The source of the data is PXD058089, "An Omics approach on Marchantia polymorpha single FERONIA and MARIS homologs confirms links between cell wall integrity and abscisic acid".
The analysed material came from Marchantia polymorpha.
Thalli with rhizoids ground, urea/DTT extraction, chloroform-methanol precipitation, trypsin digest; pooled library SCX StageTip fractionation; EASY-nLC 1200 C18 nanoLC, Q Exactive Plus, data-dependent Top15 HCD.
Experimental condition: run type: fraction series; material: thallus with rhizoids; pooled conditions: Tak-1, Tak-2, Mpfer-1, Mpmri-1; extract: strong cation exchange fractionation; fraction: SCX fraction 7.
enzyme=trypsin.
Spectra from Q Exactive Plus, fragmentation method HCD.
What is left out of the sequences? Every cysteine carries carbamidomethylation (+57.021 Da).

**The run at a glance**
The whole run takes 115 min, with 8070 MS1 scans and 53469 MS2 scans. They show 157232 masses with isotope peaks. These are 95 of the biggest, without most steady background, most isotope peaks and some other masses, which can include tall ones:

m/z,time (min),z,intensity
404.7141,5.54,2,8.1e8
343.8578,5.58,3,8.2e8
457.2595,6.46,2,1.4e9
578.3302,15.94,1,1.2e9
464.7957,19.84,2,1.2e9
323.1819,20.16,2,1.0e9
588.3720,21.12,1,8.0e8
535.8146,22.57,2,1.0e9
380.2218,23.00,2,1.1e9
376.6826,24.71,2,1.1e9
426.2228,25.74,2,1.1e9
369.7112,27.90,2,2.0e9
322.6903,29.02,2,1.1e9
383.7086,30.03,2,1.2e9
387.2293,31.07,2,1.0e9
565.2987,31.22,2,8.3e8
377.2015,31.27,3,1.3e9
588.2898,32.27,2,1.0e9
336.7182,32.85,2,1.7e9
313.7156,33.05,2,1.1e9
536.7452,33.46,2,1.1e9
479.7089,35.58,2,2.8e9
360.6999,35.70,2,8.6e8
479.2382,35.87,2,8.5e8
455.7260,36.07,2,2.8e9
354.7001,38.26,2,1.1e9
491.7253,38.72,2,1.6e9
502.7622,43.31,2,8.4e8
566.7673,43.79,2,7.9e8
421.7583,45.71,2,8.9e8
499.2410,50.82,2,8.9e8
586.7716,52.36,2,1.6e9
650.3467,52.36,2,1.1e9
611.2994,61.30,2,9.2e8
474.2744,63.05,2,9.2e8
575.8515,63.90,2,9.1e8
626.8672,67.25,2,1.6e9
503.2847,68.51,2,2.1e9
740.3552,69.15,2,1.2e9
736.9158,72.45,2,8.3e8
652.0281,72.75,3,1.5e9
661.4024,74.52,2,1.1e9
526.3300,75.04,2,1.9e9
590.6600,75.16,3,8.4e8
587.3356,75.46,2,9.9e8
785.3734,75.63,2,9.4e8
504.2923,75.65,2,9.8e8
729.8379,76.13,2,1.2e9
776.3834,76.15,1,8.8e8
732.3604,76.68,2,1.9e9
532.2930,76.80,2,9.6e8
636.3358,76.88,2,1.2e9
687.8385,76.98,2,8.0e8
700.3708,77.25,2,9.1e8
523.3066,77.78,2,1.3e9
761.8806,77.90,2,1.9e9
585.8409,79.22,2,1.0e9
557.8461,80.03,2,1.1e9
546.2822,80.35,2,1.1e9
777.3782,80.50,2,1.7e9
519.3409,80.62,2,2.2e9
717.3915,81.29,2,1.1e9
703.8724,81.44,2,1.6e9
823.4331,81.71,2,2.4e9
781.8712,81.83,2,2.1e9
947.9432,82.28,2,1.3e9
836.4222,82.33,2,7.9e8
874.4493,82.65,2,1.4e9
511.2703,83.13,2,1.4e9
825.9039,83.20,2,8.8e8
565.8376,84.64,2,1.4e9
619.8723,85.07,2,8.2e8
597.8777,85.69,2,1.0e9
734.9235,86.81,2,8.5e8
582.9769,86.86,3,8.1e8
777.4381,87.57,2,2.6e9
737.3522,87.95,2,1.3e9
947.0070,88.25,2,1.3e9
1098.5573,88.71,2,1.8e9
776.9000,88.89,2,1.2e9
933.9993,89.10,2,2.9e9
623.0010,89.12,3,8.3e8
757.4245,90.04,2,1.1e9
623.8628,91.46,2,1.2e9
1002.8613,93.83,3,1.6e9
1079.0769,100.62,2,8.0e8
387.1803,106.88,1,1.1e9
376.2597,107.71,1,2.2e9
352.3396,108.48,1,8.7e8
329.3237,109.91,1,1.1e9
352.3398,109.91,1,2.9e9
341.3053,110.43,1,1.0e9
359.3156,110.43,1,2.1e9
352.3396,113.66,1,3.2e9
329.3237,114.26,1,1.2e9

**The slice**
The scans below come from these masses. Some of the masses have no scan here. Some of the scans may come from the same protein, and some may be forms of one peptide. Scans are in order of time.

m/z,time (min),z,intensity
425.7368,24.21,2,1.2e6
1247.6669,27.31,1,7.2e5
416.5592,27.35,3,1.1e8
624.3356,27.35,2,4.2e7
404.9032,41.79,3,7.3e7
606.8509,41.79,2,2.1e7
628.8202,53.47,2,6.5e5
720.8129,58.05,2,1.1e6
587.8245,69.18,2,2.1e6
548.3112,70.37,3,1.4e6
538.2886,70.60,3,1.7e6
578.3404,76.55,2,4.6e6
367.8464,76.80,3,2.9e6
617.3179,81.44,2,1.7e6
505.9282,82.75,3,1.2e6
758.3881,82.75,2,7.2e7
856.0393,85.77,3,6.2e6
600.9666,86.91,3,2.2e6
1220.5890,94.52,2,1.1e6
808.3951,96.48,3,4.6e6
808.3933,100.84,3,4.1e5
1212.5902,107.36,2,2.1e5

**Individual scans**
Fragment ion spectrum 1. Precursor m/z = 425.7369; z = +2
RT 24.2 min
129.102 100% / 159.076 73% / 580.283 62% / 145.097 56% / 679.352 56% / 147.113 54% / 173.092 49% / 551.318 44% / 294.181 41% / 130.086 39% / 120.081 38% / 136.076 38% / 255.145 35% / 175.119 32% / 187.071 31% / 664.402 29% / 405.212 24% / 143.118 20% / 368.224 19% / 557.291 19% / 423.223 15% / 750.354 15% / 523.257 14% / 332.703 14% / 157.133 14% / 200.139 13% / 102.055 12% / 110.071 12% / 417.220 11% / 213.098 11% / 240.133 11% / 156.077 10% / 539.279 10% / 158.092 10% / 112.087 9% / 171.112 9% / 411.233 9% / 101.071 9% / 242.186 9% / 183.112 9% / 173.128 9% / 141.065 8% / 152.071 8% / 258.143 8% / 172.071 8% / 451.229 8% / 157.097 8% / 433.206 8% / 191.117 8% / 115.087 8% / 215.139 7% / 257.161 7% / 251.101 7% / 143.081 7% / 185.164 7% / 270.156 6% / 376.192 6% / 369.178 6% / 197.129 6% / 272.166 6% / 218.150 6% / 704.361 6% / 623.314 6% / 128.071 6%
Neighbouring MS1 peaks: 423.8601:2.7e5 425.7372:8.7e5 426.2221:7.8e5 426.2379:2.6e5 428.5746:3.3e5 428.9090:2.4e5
Peptide candidates:
  DAIKEFK: fairly high, 95%
Source protein: isoamylase (AXG93_763s1290, A0A176WRE6)
Peak identities: 147.113 y1, 294.181 y2, 423.223 y3, 551.318 y4, 664.402 y5, 332.703 y5^2, 368.224 y6^2, 187.071 b2, 557.291 b5, 704.361 b6, 129.102 y1-18, 130.086 y1-17, 405.212 y3-18, 539.279 b5-18, 159.076 a2, 417.220 parent-17^2, 102.055 Imm-E, 120.081 Imm-F

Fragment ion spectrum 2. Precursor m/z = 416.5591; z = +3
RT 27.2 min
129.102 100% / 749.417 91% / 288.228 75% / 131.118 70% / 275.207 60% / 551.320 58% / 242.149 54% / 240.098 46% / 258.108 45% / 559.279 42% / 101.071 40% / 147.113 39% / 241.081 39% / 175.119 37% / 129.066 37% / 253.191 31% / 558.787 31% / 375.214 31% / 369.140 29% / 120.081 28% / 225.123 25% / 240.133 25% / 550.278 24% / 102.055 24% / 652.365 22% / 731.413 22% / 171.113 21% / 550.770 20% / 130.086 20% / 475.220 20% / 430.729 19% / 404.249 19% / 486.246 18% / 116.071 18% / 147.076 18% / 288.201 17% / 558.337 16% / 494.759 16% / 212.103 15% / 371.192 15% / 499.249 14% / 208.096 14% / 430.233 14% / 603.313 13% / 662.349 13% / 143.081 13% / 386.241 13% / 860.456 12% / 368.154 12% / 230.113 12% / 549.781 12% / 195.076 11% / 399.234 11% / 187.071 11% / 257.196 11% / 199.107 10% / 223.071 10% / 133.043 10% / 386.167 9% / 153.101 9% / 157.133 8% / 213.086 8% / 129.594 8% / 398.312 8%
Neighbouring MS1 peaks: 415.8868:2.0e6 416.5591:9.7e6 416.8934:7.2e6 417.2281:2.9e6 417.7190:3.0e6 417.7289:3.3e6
Peptide candidates:
  LQEQPTFEKK: high, 99%
Source protein: TCTP domain-containing protein (MARPO_0025s0074, A0A2R6XB87)
Peak identities: 147.113 y1, 275.207 y2, 404.249 y3, 551.320 y4, 652.365 y5, 749.417 y6, 375.214 y6^2, 242.149 b2, 371.192 b3, 499.249 b4, 129.102 y1-18, 130.086 y1-17, 257.196 y2-18, 129.594 y2-17^2, 386.241 y3-18, 731.413 y6-18, 860.456 y7-17, 430.233 y7-18^2, 430.729 y7-17^2, 494.759 y8-18^2, 558.787 y9-18^2, 559.279 y9-17^2, 225.123 b2-17, 368.154 int. QEQ-18, 386.167 int. QEQ, 475.220 int. PTFE, 603.313 int. PTFEK, 101.071 Imm-Q, 102.055 Imm-E, 120.081 Imm-F

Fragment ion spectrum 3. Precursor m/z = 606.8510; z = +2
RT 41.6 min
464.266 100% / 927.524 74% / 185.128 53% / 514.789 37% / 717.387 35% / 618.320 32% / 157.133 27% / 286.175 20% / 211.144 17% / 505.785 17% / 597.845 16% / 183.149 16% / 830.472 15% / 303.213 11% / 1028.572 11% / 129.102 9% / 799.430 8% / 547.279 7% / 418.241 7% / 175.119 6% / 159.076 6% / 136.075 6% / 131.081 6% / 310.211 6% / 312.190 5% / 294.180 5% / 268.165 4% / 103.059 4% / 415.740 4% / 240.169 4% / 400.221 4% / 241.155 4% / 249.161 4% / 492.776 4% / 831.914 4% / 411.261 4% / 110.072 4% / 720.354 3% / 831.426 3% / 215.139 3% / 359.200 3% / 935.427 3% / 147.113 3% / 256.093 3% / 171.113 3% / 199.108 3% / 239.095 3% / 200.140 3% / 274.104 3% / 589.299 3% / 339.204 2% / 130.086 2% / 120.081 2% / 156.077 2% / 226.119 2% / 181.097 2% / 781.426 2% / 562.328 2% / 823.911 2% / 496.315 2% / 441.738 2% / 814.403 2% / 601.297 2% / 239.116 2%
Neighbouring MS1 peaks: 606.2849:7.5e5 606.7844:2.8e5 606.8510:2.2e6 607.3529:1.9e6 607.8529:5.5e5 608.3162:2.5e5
Peptide candidates:
  ALTPLVAEDRK: high, 99%
Source protein: TCTP domain-containing protein (MARPO_0025s0074, A0A2R6XB87)
Peak identities: 147.113 y1, 303.213 y2, 418.241 y3, 547.279 y4, 618.320 y5, 717.387 y6, 359.200 y6^2, 830.472 y7, 415.740 y7^2, 927.524 y8, 464.266 y8^2, 1028.572 y9, 514.789 y9^2, 185.128 b2, 286.175 b3, 496.315 b5, 129.102 y1-18, 130.086 y1-17, 601.297 y5-17, 505.785 y9-18^2, 562.328 y10-18^2, 268.165 b3-18, 157.133 a2, 597.845 parent-18^2, 171.113 int. VA, 181.097 int. TP-18, 183.149 int. PL-28, 199.108 int. TP, 211.144 int. PL, 215.139 int. LT, 294.180 int. LTP-18, 310.211 int. PLV, 312.190 int. LTP, 411.261 int. TPLV

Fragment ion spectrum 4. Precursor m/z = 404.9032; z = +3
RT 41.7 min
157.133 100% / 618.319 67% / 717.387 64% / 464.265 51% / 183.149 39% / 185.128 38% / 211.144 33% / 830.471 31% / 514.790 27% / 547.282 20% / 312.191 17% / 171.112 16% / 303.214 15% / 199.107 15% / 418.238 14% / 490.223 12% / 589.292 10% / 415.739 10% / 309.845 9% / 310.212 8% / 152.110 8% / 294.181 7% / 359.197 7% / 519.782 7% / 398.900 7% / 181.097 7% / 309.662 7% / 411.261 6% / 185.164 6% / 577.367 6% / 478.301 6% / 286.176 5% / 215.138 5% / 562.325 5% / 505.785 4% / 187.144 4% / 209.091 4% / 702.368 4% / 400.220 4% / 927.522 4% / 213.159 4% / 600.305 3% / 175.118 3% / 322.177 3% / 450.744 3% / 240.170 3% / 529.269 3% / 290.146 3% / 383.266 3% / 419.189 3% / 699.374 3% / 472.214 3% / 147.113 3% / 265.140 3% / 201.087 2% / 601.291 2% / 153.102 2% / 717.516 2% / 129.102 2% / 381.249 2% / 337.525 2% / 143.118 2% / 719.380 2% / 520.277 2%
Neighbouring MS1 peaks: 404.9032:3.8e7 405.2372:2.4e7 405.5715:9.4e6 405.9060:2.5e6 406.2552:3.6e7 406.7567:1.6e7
Same neutral mass as scan 3, at another charge and at about the same time. The peaks in common include that scan's y5, y6, y6^2, y7, y7^2, y8, y8^2 and y9^2.
Peptide candidates:
  ALTPLVAEDRK: high, 99%
Source protein: TCTP domain-containing protein (MARPO_0025s0074, A0A2R6XB87)
Peak identities: 147.113 y1, 303.214 y2, 152.110 y2^2, 418.238 y3, 547.282 y4, 618.319 y5, 309.662 y5^2, 717.387 y6, 359.197 y6^2, 830.471 y7, 415.739 y7^2, 927.522 y8, 464.265 y8^2, 309.845 y8^3, 514.790 y9^2, 185.128 b2, 286.176 b3, 129.102 y1-18, 529.269 y4-18, 265.140 y4-18^2, 600.305 y5-18, 601.291 y5-17, 699.374 y6-18, 505.785 y9-18^2, 562.325 y10-18^2, 478.301 b5-18, 577.367 b6-18, 157.133 a2, 398.900 parent-18^3, 143.118 int. VA-28, 171.112 int. VA, 181.097 int. TP-18, 183.149 int. PL-28, 185.164 int. LV-28, 187.144 int. LT-28, 199.107 int. TP, 201.087 int. AE, 211.144 int. PL, 213.159 int. LV, 215.138 int. LT, 294.181 int. LTP-18, 310.212 int. PLV, 312.191 int. LTP, 381.249 int. PLVA, 411.261 int. TPLV, 472.214 int. AEDR

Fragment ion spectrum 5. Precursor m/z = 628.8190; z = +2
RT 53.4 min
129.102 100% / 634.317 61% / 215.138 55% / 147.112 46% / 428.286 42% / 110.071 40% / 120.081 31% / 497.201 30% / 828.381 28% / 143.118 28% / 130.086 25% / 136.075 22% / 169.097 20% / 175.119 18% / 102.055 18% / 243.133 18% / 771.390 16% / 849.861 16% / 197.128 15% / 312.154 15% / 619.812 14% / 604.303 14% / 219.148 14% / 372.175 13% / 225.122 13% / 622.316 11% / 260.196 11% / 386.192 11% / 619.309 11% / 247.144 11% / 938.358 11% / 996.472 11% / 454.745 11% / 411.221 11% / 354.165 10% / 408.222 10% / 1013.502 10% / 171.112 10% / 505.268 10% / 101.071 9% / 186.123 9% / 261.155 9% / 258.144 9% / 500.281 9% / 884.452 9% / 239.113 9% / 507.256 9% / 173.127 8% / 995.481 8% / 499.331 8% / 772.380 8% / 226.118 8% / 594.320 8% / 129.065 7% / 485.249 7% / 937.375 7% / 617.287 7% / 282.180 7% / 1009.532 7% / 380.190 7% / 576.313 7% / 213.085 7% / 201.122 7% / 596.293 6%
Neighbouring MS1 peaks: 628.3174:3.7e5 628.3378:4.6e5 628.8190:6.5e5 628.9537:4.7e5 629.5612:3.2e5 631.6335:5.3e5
Peptide candidates:
  EIELHPEFNK picked at isotope +1: high, 99%
Source protein: isoamylase (AXG93_763s1290, A0A176WRE6)
Peak identities: 147.112 y1, 261.155 y2, 408.222 y3, 634.317 y5, 386.192 y6^2, 884.452 y7, 1013.502 y8, 507.256 y8^2, 243.133 b2, 372.175 b3, 622.316 b5, 995.481 b8, 129.102 y1-18, 130.086 y1-17, 617.287 y5-17, 996.472 y8-17, 225.122 b2-18, 354.165 b3-18, 604.303 b5-18, 102.055 a1, 215.138 a2, 594.320 a5, 619.309 parent-18^2, 380.190 int. ELH, 110.071 Imm-H, 120.081 Imm-F, 619.812 parent-18^2+i

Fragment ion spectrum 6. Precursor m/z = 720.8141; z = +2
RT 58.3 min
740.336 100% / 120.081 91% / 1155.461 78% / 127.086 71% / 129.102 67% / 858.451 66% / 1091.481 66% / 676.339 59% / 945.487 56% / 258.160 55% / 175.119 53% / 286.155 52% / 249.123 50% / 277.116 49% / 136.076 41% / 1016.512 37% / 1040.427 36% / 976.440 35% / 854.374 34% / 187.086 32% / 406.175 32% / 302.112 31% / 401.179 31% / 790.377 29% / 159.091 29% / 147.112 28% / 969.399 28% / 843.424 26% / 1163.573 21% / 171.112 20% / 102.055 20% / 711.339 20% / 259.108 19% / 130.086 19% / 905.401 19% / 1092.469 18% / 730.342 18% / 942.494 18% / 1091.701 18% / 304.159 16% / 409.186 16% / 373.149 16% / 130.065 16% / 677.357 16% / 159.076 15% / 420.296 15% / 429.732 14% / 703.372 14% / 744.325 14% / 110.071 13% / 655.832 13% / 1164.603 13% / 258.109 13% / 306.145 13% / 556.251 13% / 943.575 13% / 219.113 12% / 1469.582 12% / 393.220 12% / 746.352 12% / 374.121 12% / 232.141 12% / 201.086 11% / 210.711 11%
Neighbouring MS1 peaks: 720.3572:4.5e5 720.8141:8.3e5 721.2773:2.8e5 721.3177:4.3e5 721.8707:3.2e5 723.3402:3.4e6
Peptide candidates:
  VWDADNPSFSM[Oxidation]R: high, 99%
Source protein: Transcriptional corepressor LEUNIG (Mp_1g15050, A0AAF6AQC0)
Peak identities: 175.119 y1, 409.186 y3, 556.251 y4, 740.336 y6, 854.374 y7, 969.399 y8, 1040.427 y9, 1155.461 y10, 286.155 b2, 401.179 b3, 676.339 y6-64, 790.377 y7-64, 905.401 y8-64, 976.440 y9-64, 258.160 a2, 373.149 int. WDA, 120.081 Imm-F, 159.091 Imm-W

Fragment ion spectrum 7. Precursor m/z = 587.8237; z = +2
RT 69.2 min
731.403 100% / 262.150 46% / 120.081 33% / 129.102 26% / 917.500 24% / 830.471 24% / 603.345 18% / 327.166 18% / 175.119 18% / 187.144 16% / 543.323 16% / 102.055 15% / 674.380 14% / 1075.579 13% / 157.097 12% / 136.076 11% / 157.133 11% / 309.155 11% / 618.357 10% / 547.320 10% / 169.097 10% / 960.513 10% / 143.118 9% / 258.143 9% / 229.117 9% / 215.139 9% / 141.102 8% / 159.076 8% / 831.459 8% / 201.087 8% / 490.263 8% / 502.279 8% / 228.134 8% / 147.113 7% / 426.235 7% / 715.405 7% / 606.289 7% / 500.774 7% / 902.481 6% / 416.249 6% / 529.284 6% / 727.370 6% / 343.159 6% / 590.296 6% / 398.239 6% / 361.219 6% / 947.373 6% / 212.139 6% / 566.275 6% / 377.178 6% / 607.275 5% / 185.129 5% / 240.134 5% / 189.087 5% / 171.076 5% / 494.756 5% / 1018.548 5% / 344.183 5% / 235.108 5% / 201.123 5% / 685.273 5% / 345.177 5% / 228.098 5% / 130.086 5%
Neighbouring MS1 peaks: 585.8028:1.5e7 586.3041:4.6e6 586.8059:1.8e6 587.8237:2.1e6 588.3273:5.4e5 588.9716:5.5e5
Peptide candidates:
  VGTSVGALLDSR: high, 99%
Source protein: RING-type E3 ubiquitin transferase (AXG93_1881s1050, A0A176W5T3)
Peak identities: 175.119 y1, 262.150 y2, 377.178 y3, 490.263 y4, 603.345 y5, 674.380 y6, 731.403 y7, 830.471 y8, 917.500 y9, 1018.548 y10, 1075.579 y11, 157.097 b2, 258.143 b3, 345.177 b4, 500.774 y10-18^2, 529.284 y11-18^2, 240.134 b3-18, 327.166 b4-18, 426.235 b5-18, 129.102 a2, 157.133 int. AL-28, 159.076 int. GT, 171.076 int. TS-18, 185.129 int. AL, 189.087 int. TS, 201.123 int. LD-28, 228.134 int. VGA, 229.117 int. LD

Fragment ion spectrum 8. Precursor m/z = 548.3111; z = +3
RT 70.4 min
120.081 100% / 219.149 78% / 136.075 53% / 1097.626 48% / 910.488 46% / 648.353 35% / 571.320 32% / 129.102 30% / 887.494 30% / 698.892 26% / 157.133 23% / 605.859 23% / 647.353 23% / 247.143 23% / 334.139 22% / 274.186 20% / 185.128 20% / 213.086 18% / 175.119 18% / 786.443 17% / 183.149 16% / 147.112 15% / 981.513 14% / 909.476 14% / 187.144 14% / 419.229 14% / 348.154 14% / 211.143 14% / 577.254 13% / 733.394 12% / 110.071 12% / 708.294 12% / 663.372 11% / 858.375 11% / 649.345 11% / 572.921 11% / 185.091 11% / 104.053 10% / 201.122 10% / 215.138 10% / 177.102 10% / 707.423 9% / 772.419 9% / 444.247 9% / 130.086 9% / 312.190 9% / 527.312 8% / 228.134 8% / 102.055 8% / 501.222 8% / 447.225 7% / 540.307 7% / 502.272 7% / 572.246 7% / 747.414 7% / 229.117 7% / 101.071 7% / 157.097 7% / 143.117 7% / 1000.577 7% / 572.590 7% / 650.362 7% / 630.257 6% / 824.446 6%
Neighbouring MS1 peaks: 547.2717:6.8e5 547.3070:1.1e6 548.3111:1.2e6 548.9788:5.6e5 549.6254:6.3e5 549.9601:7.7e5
Peptide candidates:
  VFADIPITSKPAEVR: high, 99%
Source protein: Large ribosomal subunit protein uL16m (RPL16, P26862)
Peak identities: 175.119 y1, 274.186 y2, 571.320 y5, 786.443 y7, 887.494 y8, 444.247 y8^2, 1000.577 y9, 1097.626 y10, 605.859 y11^2, 663.372 y12^2, 698.892 y13^2, 772.419 y14^2, 247.143 b2, 540.307 y10-18^2, 219.149 a2, 183.149 int. IP-28, 187.144 int. IT-28, 201.122 int. DI-28, 211.143 int. IP, 215.138 int. IT, 229.117 int. DI, 312.190 int. PIT, 334.139 int. FAD, 447.225 int. FADI, 102.055 Imm-E, 120.081 Imm-F

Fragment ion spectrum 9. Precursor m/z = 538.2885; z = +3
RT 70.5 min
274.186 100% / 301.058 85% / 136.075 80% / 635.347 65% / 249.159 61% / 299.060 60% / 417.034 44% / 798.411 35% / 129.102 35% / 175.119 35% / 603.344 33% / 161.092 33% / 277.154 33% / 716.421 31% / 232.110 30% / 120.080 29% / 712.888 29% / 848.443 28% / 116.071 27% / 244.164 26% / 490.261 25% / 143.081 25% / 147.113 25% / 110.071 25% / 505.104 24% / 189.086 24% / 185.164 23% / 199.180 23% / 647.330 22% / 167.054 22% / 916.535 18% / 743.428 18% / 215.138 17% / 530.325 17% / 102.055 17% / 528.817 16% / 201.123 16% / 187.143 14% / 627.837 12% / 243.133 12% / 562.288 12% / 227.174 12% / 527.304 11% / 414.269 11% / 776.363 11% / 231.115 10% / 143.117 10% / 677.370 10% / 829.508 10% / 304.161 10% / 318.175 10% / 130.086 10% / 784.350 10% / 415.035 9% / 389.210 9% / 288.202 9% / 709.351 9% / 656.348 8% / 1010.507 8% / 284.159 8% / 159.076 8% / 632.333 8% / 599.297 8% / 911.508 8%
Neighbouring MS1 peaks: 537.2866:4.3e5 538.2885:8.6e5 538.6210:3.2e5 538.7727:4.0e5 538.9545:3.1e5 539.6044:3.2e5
Peptide candidates:
  STLEEHSLLITDVR: high, 99%
Source protein: Transcriptional corepressor LEUNIG (Mp_1g15050, A0AAF6AQC0)
Peak identities: 175.119 y1, 274.186 y2, 389.210 y3, 490.261 y4, 603.344 y5, 716.421 y6, 829.508 y7, 916.535 y8, 527.304 y9^2, 656.348 y11^2, 712.888 y12^2, 189.086 b2, 784.350 b7, 1010.507 b9, 284.159 b3-18, 161.092 a2, 102.055 Imm-E, 110.071 Imm-H

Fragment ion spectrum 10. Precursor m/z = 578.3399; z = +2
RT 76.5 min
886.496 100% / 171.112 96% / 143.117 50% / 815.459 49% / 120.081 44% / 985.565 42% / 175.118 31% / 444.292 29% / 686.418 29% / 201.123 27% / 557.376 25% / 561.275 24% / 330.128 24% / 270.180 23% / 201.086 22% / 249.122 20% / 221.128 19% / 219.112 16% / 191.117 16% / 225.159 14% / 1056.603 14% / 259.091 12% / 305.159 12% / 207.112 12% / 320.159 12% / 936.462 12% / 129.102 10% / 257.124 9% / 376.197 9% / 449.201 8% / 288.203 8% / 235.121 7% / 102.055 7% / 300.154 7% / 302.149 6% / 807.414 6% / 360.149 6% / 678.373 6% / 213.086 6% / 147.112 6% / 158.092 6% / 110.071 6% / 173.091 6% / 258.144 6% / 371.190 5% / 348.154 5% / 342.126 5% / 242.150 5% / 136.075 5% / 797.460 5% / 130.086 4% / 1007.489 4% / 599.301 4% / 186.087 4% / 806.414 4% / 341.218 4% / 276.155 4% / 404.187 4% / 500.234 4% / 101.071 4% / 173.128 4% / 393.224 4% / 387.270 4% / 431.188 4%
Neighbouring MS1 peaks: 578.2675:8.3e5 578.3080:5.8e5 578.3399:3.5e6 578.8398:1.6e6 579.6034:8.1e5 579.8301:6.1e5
Peptide candidates:
  VAVAEELGVLR: high, 99%
Source protein: Uncharacterized protein (Mp_3g04850, A0AAF6AXH8)
Peak identities: 175.118 y1, 288.203 y2, 387.270 y3, 444.292 y4, 557.376 y5, 686.418 y6, 815.459 y7, 886.496 y8, 985.565 y9, 1056.603 y10, 171.112 b2, 270.180 b3, 341.218 b4, 599.301 b6, 158.092 y1-17, 143.117 a2, 173.091 int. AE-28, 201.086 int. AE, 242.150 int. AVA, 259.091 int. EE, 300.154 int. VAE, 330.128 int. AEE, 371.190 int. AVAE, 102.055 Imm-E

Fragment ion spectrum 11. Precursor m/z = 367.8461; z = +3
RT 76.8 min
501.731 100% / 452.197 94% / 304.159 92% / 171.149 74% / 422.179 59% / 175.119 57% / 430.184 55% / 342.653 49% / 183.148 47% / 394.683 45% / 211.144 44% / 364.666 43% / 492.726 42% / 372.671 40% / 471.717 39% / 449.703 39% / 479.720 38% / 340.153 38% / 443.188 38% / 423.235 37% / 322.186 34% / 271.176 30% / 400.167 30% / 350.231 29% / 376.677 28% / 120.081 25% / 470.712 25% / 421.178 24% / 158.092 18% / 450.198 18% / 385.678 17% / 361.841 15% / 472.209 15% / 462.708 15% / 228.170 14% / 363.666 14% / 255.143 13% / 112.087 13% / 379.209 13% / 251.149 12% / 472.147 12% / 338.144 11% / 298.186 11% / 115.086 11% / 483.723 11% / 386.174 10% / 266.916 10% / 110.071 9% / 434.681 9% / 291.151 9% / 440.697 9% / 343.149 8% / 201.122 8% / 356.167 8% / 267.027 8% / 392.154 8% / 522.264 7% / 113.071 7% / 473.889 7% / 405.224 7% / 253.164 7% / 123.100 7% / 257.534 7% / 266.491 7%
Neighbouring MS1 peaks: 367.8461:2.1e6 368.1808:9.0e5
Peptide candidates:
  VVDIVDTFR, carrying a calcium ion in place of two protons (+37.947 Da) at an undetermined site: fairly high, 90%
Source protein: TCTP domain-containing protein (MARPO_0025s0074, A0A2R6XB87)
Peak identities: 175.119 y1, 322.186 y2, 423.235 y3, 338.144 y5^2, 394.683 y6^2, 452.197 y7^2, 501.731 y8^2, 158.092 y1-17, 405.224 y3-18, 385.678 y6-18^2, 386.174 y6-17^2, 443.188 y7-18^2, 492.726 y8-18^2, 171.149 a2, 361.841 parent-18^3, 112.087 Imm-R-17, 120.081 Imm-F

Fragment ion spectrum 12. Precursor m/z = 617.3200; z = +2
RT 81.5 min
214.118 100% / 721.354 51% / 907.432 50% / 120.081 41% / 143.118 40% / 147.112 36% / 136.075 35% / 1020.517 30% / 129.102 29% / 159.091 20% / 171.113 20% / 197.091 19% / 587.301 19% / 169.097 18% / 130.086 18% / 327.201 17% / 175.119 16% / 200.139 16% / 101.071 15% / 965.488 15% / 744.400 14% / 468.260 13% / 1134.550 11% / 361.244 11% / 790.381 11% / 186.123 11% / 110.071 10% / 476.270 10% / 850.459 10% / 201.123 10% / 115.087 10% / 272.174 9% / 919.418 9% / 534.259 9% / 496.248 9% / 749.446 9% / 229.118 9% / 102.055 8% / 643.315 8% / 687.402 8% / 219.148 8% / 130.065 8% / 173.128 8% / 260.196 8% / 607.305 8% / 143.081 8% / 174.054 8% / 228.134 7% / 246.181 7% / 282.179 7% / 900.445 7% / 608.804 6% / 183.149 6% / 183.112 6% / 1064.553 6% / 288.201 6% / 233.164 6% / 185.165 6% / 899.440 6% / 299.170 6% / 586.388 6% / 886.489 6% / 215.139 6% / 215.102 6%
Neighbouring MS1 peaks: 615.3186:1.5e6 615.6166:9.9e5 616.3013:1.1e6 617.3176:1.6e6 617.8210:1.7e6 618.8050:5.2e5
Peptide candidates:
  VNLWNMDTLK: high, 99%
Source protein: Transcriptional corepressor LEUNIG (Mp_1g15050, A0AAF6AQC0)
Peak identities: 147.112 y1, 260.196 y2, 361.244 y3, 476.270 y4, 607.305 y5, 721.354 y6, 907.432 y7, 1020.517 y8, 1134.550 y9, 214.118 b2, 327.201 b3, 129.102 y1-18, 130.086 y1-17, 197.091 b2-17, 496.248 b4-17, 186.123 a2, 608.804 parent-17^2, 200.139 int. NL-28, 215.139 int. TL, 228.134 int. NL, 159.091 Imm-W

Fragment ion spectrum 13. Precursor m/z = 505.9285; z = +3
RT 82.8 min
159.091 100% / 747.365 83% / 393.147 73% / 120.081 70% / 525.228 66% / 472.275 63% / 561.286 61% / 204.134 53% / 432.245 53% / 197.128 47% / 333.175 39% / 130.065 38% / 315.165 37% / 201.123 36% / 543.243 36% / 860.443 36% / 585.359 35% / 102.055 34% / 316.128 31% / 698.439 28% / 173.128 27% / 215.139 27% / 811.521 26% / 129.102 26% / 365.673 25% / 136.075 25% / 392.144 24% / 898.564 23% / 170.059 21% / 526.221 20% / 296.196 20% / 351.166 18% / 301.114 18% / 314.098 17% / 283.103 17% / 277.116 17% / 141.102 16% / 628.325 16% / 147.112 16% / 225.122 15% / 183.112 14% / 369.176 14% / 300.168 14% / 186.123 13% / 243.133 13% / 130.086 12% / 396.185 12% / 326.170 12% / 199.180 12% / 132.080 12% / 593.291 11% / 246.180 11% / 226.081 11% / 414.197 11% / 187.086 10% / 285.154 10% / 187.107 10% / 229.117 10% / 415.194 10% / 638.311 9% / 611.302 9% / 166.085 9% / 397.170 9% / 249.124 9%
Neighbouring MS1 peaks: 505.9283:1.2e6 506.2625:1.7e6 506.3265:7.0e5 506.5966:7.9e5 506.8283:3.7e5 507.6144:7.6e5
Peptide candidates:
  EIENGILWEVEGK: high, 99%
Source protein: TCTP domain-containing protein (MARPO_0025s0074, A0A2R6XB87)
Peak identities: 147.112 y1, 204.134 y2, 333.175 y3, 432.245 y4, 561.286 y5, 747.365 y6, 860.443 y7, 243.133 b2, 543.243 b5, 129.102 y1-18, 130.086 y1-17, 186.123 y2-18, 187.107 y2-17, 315.165 y3-18, 365.673 y6-17^2, 225.122 b2-18, 525.228 b5-18, 638.311 b6-18, 102.055 a1, 215.139 a2, 201.123 int. EV-28, 229.117 int. EV, 283.103 int. ENG-18, 285.154 int. NGI, 300.168 int. LW, 301.114 int. ENG, 316.128 int. WE, 414.197 int. IENG, 415.194 int. WEV, 159.091 Imm-W

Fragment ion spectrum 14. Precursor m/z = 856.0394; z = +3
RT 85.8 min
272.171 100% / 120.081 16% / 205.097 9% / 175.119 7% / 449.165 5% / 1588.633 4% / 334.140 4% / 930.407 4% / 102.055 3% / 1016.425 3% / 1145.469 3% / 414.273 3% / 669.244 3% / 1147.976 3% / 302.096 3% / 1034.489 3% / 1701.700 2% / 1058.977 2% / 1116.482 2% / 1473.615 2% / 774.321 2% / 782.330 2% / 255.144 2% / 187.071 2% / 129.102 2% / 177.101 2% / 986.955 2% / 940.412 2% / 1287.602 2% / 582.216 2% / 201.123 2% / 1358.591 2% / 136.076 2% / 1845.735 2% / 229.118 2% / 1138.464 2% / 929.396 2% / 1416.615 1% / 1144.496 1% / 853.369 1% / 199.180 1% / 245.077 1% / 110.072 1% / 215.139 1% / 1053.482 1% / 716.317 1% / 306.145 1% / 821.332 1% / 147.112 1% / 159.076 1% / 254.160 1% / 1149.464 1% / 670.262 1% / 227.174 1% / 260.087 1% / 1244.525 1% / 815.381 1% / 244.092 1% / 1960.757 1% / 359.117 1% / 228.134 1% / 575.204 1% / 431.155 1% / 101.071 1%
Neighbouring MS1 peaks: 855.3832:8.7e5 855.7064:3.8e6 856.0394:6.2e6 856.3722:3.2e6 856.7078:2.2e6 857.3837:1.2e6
Peptide candidates:
  FGEDGSLDDNVESFLSHEEADPR picked at isotope +1: high, 99%
Source protein: Transcriptional corepressor LEUNIG (Mp_1g15050, A0AAF6AQC0)
Peak identities: 175.119 y1, 272.171 y2, 716.317 y6, 853.369 y7, 940.412 y8, 1053.482 y9, 1287.602 y11, 1416.615 y12, 815.381 y14^2, 930.407 y16^2, 986.955 y17^2, 1058.977 y19^2, 1116.482 y20^2, 205.097 b2, 334.140 b3, 449.165 b4, 821.332 b8, 1149.464 b11, 254.160 y2-18, 255.144 y2-17, 431.155 b4-18, 575.204 b6-18, 1138.464 b21-18^2, 177.101 a2, 306.145 a3, 159.076 int. GE-28, 187.071 int. GE, 201.123 int. SL, 229.118 int. LD, 245.077 int. ED, 260.087 int. DGS, 302.096 int. GED, 359.117 int. GEDG, 102.055 Imm-E, 110.072 Imm-H, 120.081 Imm-F

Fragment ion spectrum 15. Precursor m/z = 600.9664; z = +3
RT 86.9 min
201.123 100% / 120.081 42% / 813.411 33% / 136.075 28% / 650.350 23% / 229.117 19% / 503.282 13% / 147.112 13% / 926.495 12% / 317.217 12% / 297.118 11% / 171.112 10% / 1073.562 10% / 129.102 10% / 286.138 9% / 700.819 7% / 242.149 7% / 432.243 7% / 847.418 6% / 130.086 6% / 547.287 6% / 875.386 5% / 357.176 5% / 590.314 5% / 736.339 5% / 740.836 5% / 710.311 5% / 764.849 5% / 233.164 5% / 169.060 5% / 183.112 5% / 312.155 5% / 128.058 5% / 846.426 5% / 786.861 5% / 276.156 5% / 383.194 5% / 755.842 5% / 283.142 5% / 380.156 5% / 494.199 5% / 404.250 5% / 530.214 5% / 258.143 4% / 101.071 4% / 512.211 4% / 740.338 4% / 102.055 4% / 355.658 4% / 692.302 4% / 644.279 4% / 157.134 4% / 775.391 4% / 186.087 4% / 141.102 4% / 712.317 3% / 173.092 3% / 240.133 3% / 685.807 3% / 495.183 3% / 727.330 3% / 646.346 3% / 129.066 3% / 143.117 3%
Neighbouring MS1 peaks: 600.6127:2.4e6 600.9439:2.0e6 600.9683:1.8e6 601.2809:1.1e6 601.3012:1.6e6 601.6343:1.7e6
Peptide candidates:
  EGQTNPTFIYFADGLK: high, 99%
Source protein: TCTP domain-containing protein (MARPO_0025s0074, A0A2R6XB87)
Peak identities: 147.112 y1, 317.217 y3, 432.243 y4, 503.282 y5, 650.350 y6, 813.411 y7, 926.495 y8, 1073.562 y9, 530.214 b5, 875.386 b8, 129.102 y1-18, 130.086 y1-17, 169.060 b2-18, 297.118 b3-18, 512.211 b5-18, 710.311 b7-18, 102.055 a1, 143.117 int. GL-28, 171.112 int. GL, 186.087 int. GQ, 286.138 int. DGL, 357.176 int. ADGL, 101.071 Imm-Q, 120.081 Imm-F, 136.075 Imm-Y

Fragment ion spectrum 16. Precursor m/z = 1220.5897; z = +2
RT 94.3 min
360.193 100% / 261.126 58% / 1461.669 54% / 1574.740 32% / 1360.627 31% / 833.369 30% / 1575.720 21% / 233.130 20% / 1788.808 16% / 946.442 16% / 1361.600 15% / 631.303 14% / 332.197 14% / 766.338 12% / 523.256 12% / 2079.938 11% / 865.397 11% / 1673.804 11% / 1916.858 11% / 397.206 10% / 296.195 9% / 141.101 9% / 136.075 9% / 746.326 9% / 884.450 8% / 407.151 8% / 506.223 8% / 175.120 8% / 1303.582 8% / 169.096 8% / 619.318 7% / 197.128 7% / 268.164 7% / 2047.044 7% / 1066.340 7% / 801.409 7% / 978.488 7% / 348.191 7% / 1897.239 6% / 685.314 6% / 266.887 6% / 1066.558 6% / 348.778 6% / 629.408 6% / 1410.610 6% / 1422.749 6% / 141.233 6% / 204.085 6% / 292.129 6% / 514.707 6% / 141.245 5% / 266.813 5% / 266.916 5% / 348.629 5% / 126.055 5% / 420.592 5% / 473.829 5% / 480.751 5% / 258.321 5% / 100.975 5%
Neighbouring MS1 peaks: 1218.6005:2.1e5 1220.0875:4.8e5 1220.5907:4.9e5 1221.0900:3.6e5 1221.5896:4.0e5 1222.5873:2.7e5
Peptide candidates:
  M[Oxidation]LVYQDVITGDELLSDSFSYK picked at isotope +1: high, 99%
Source protein: TCTP domain-containing protein (MARPO_0025s0074, A0A2R6XB87)
Peak identities: 397.206 y3, 631.303 y5, 746.326 y6, 833.369 y7, 946.442 y8, 1303.582 y11, 1360.627 y12, 1461.669 y13, 1574.740 y14, 1673.804 y15, 1788.808 y16, 1916.858 y17, 2079.938 y18, 261.126 b2, 360.193 b3, 523.256 b4, 766.338 b6, 865.397 b7, 978.488 b8, 197.128 b2-64, 296.195 b3-64, 801.409 b7-64, 233.130 a2, 332.197 a3, 292.129 int. YQ, 407.151 int. YQD, 506.223 int. VYQD, 136.075 Imm-Y

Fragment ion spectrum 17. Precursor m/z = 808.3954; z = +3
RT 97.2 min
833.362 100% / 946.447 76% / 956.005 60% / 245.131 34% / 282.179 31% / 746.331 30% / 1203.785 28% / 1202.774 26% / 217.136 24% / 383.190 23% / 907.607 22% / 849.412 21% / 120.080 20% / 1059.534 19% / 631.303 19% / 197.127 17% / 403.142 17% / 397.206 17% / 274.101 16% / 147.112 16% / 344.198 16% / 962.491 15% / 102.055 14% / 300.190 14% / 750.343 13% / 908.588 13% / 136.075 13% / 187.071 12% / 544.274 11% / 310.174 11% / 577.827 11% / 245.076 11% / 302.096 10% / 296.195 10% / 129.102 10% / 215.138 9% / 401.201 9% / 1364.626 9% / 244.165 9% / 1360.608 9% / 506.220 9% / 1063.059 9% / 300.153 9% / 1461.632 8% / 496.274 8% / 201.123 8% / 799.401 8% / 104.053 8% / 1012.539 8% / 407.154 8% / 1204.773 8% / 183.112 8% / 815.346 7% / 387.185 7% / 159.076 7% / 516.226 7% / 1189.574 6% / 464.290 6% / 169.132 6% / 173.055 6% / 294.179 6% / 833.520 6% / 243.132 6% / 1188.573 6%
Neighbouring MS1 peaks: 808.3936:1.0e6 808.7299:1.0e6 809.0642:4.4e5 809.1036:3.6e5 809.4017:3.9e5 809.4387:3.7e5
Peptide candidates:
  MLVYQDVITGDELLSDSFSYK: high, 99%
Source protein: TCTP domain-containing protein (MARPO_0025s0074, A0A2R6XB87)
Peak identities: 147.112 y1, 310.174 y2, 397.206 y3, 544.274 y4, 631.303 y5, 746.331 y6, 833.362 y7, 946.447 y8, 1059.534 y9, 1188.573 y10, 1360.608 y12, 245.131 b2, 344.198 b3, 750.343 b6, 849.412 b7, 962.491 b8, 1364.626 b12, 129.102 y1-18, 815.346 y7-18, 217.136 a2, 159.076 int. TG, 173.055 int. GD, 183.112 int. LS-18, 197.127 int. IT-18, 201.123 int. LS, 215.138 int. IT, 243.132 int. EL, 245.076 int. DE, 274.101 int. TGD, 302.096 int. GDE, 387.185 int. ITGD, 403.142 int. TGDE, 407.154 int. YQD, 506.220 int. VYQD, 102.055 Imm-E, 104.053 Imm-M, 120.080 Imm-F, 136.075 Imm-Y, 1189.574 y10+i

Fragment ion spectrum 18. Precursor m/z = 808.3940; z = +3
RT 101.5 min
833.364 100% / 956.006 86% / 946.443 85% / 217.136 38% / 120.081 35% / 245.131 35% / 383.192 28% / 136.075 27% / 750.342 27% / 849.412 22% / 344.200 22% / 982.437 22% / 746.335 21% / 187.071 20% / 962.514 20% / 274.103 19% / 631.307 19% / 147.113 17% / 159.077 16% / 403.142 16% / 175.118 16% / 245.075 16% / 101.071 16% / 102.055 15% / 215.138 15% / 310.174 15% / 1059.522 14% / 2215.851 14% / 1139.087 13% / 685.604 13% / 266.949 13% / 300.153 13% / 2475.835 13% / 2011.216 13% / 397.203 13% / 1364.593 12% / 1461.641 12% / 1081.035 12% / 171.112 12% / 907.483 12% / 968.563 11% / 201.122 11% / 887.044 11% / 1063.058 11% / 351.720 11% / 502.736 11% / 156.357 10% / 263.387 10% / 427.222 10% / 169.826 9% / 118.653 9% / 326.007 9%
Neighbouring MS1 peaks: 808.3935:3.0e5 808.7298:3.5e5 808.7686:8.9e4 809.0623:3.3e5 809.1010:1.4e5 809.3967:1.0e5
The same precursor as scan 17, but 4 min later. The peaks in common include scan 17's y1, y2, y3, y5, y6, y7, y8 and y9.
Peptide candidates:
  MLVYQDVITGDELLSDSFSYK: high, 99%
Source protein: TCTP domain-containing protein (MARPO_0025s0074, A0A2R6XB87)
Peak identities: 147.113 y1, 310.174 y2, 397.203 y3, 631.307 y5, 746.335 y6, 833.364 y7, 946.443 y8, 1059.522 y9, 245.131 b2, 344.200 b3, 750.342 b6, 849.412 b7, 962.514 b8, 1081.035 y19-18^2, 217.136 a2, 159.077 int. TG, 201.122 int. LS, 215.138 int. IT, 245.075 int. DE, 274.103 int. TGD, 403.142 int. TGDE, 101.071 Imm-Q, 102.055 Imm-E, 120.081 Imm-F, 136.075 Imm-Y

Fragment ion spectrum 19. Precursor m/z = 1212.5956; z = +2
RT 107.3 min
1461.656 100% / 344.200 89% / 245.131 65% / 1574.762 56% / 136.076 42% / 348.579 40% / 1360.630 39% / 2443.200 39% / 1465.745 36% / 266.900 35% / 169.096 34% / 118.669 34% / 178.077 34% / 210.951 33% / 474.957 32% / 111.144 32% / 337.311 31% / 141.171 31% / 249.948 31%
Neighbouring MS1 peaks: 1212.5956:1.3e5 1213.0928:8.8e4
Peptide candidates:
  MLVYQDVITGDELLSDSFSYK picked at isotope +1: fairly high, 90%
Source protein: TCTP domain-containing protein (MARPO_0025s0074, A0A2R6XB87)
Peak identities: 1360.630 y12, 1461.656 y13, 1574.762 y14, 245.131 b2, 344.200 b3, 136.076 Imm-Y

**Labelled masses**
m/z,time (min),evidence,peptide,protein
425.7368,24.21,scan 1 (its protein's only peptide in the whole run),DAIKEFK,isoamylase (A0A176WRE6) (rests on one peptide)
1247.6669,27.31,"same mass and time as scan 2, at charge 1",LQEQPTFEKK,TCTP domain-containing protein (A0A2R6XB87)
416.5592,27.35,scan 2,LQEQPTFEKK,TCTP domain-containing protein (A0A2R6XB87)
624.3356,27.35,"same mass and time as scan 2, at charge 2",LQEQPTFEKK,TCTP domain-containing protein (A0A2R6XB87)
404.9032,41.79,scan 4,ALTPLVAEDRK,TCTP domain-containing protein (A0A2R6XB87)
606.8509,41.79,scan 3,ALTPLVAEDRK,TCTP domain-containing protein (A0A2R6XB87)
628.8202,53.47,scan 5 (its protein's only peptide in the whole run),EIELHPEFNK picked at isotope +1,isoamylase (A0A176WRE6) (rests on one peptide)
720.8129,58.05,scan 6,VWDADNPSFSM[Oxidation]R,Transcriptional corepressor LEUNIG (A0AAF6AQC0)
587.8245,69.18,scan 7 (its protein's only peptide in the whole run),VGTSVGALLDSR,RING-type E3 ubiquitin transferase (A0A176W5T3) (rests on one peptide)
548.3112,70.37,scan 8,VFADIPITSKPAEVR,RPL16
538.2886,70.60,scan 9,STLEEHSLLITDVR,Transcriptional corepressor LEUNIG (A0AAF6AQC0)
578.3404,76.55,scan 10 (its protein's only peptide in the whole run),VAVAEELGVLR,Uncharacterized protein (A0AAF6AXH8) (rests on one peptide)
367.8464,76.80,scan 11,"VVDIVDTFR plus a calcium ion in place of two protons (+37.947 Da), site not determined",TCTP domain-containing protein (A0A2R6XB87)
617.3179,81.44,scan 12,VNLWNMDTLK,Transcriptional corepressor LEUNIG (A0AAF6AQC0)
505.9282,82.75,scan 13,EIENGILWEVEGK,TCTP domain-containing protein (A0A2R6XB87)
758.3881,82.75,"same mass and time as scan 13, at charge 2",EIENGILWEVEGK,TCTP domain-containing protein (A0A2R6XB87)
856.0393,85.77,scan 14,FGEDGSLDDNVESFLSHEEADPR picked at isotope +1,Transcriptional corepressor LEUNIG (A0AAF6AQC0)
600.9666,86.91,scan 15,EGQTNPTFIYFADGLK,TCTP domain-containing protein (A0A2R6XB87)
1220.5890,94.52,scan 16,M[Oxidation]LVYQDVITGDELLSDSFSYK picked at isotope +1,TCTP domain-containing protein (A0A2R6XB87)
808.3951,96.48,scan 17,MLVYQDVITGDELLSDSFSYK,TCTP domain-containing protein (A0A2R6XB87)
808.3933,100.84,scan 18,MLVYQDVITGDELLSDSFSYK,TCTP domain-containing protein (A0A2R6XB87)
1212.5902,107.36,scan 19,MLVYQDVITGDELLSDSFSYK picked at isotope +1,TCTP domain-containing protein (A0A2R6XB87)

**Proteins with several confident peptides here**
- Scans 1 and 5: 2 peptides of isoamylase (AXG93_763s1290, A0A176WRE6). These scans cover residues 174-183 and 372-378 of its 852 residues.
- Scans 2, 3, 4, 11, 13, 15, 16, 17, 18 and 19: 6 peptides of TCTP domain-containing protein (MARPO_0025s0074, A0A2R6XB87). These scans cover residues 1-34, 67-85, 97-107 and 149-164 of its 168 residues.
- Scans 6, 9, 12 and 14: 4 peptides of Transcriptional corepressor LEUNIG (Mp_1g15050, A0AAF6AQC0). These scans cover residues 313-335, 393-402, 405-418 and 437-448 of its 649 residues.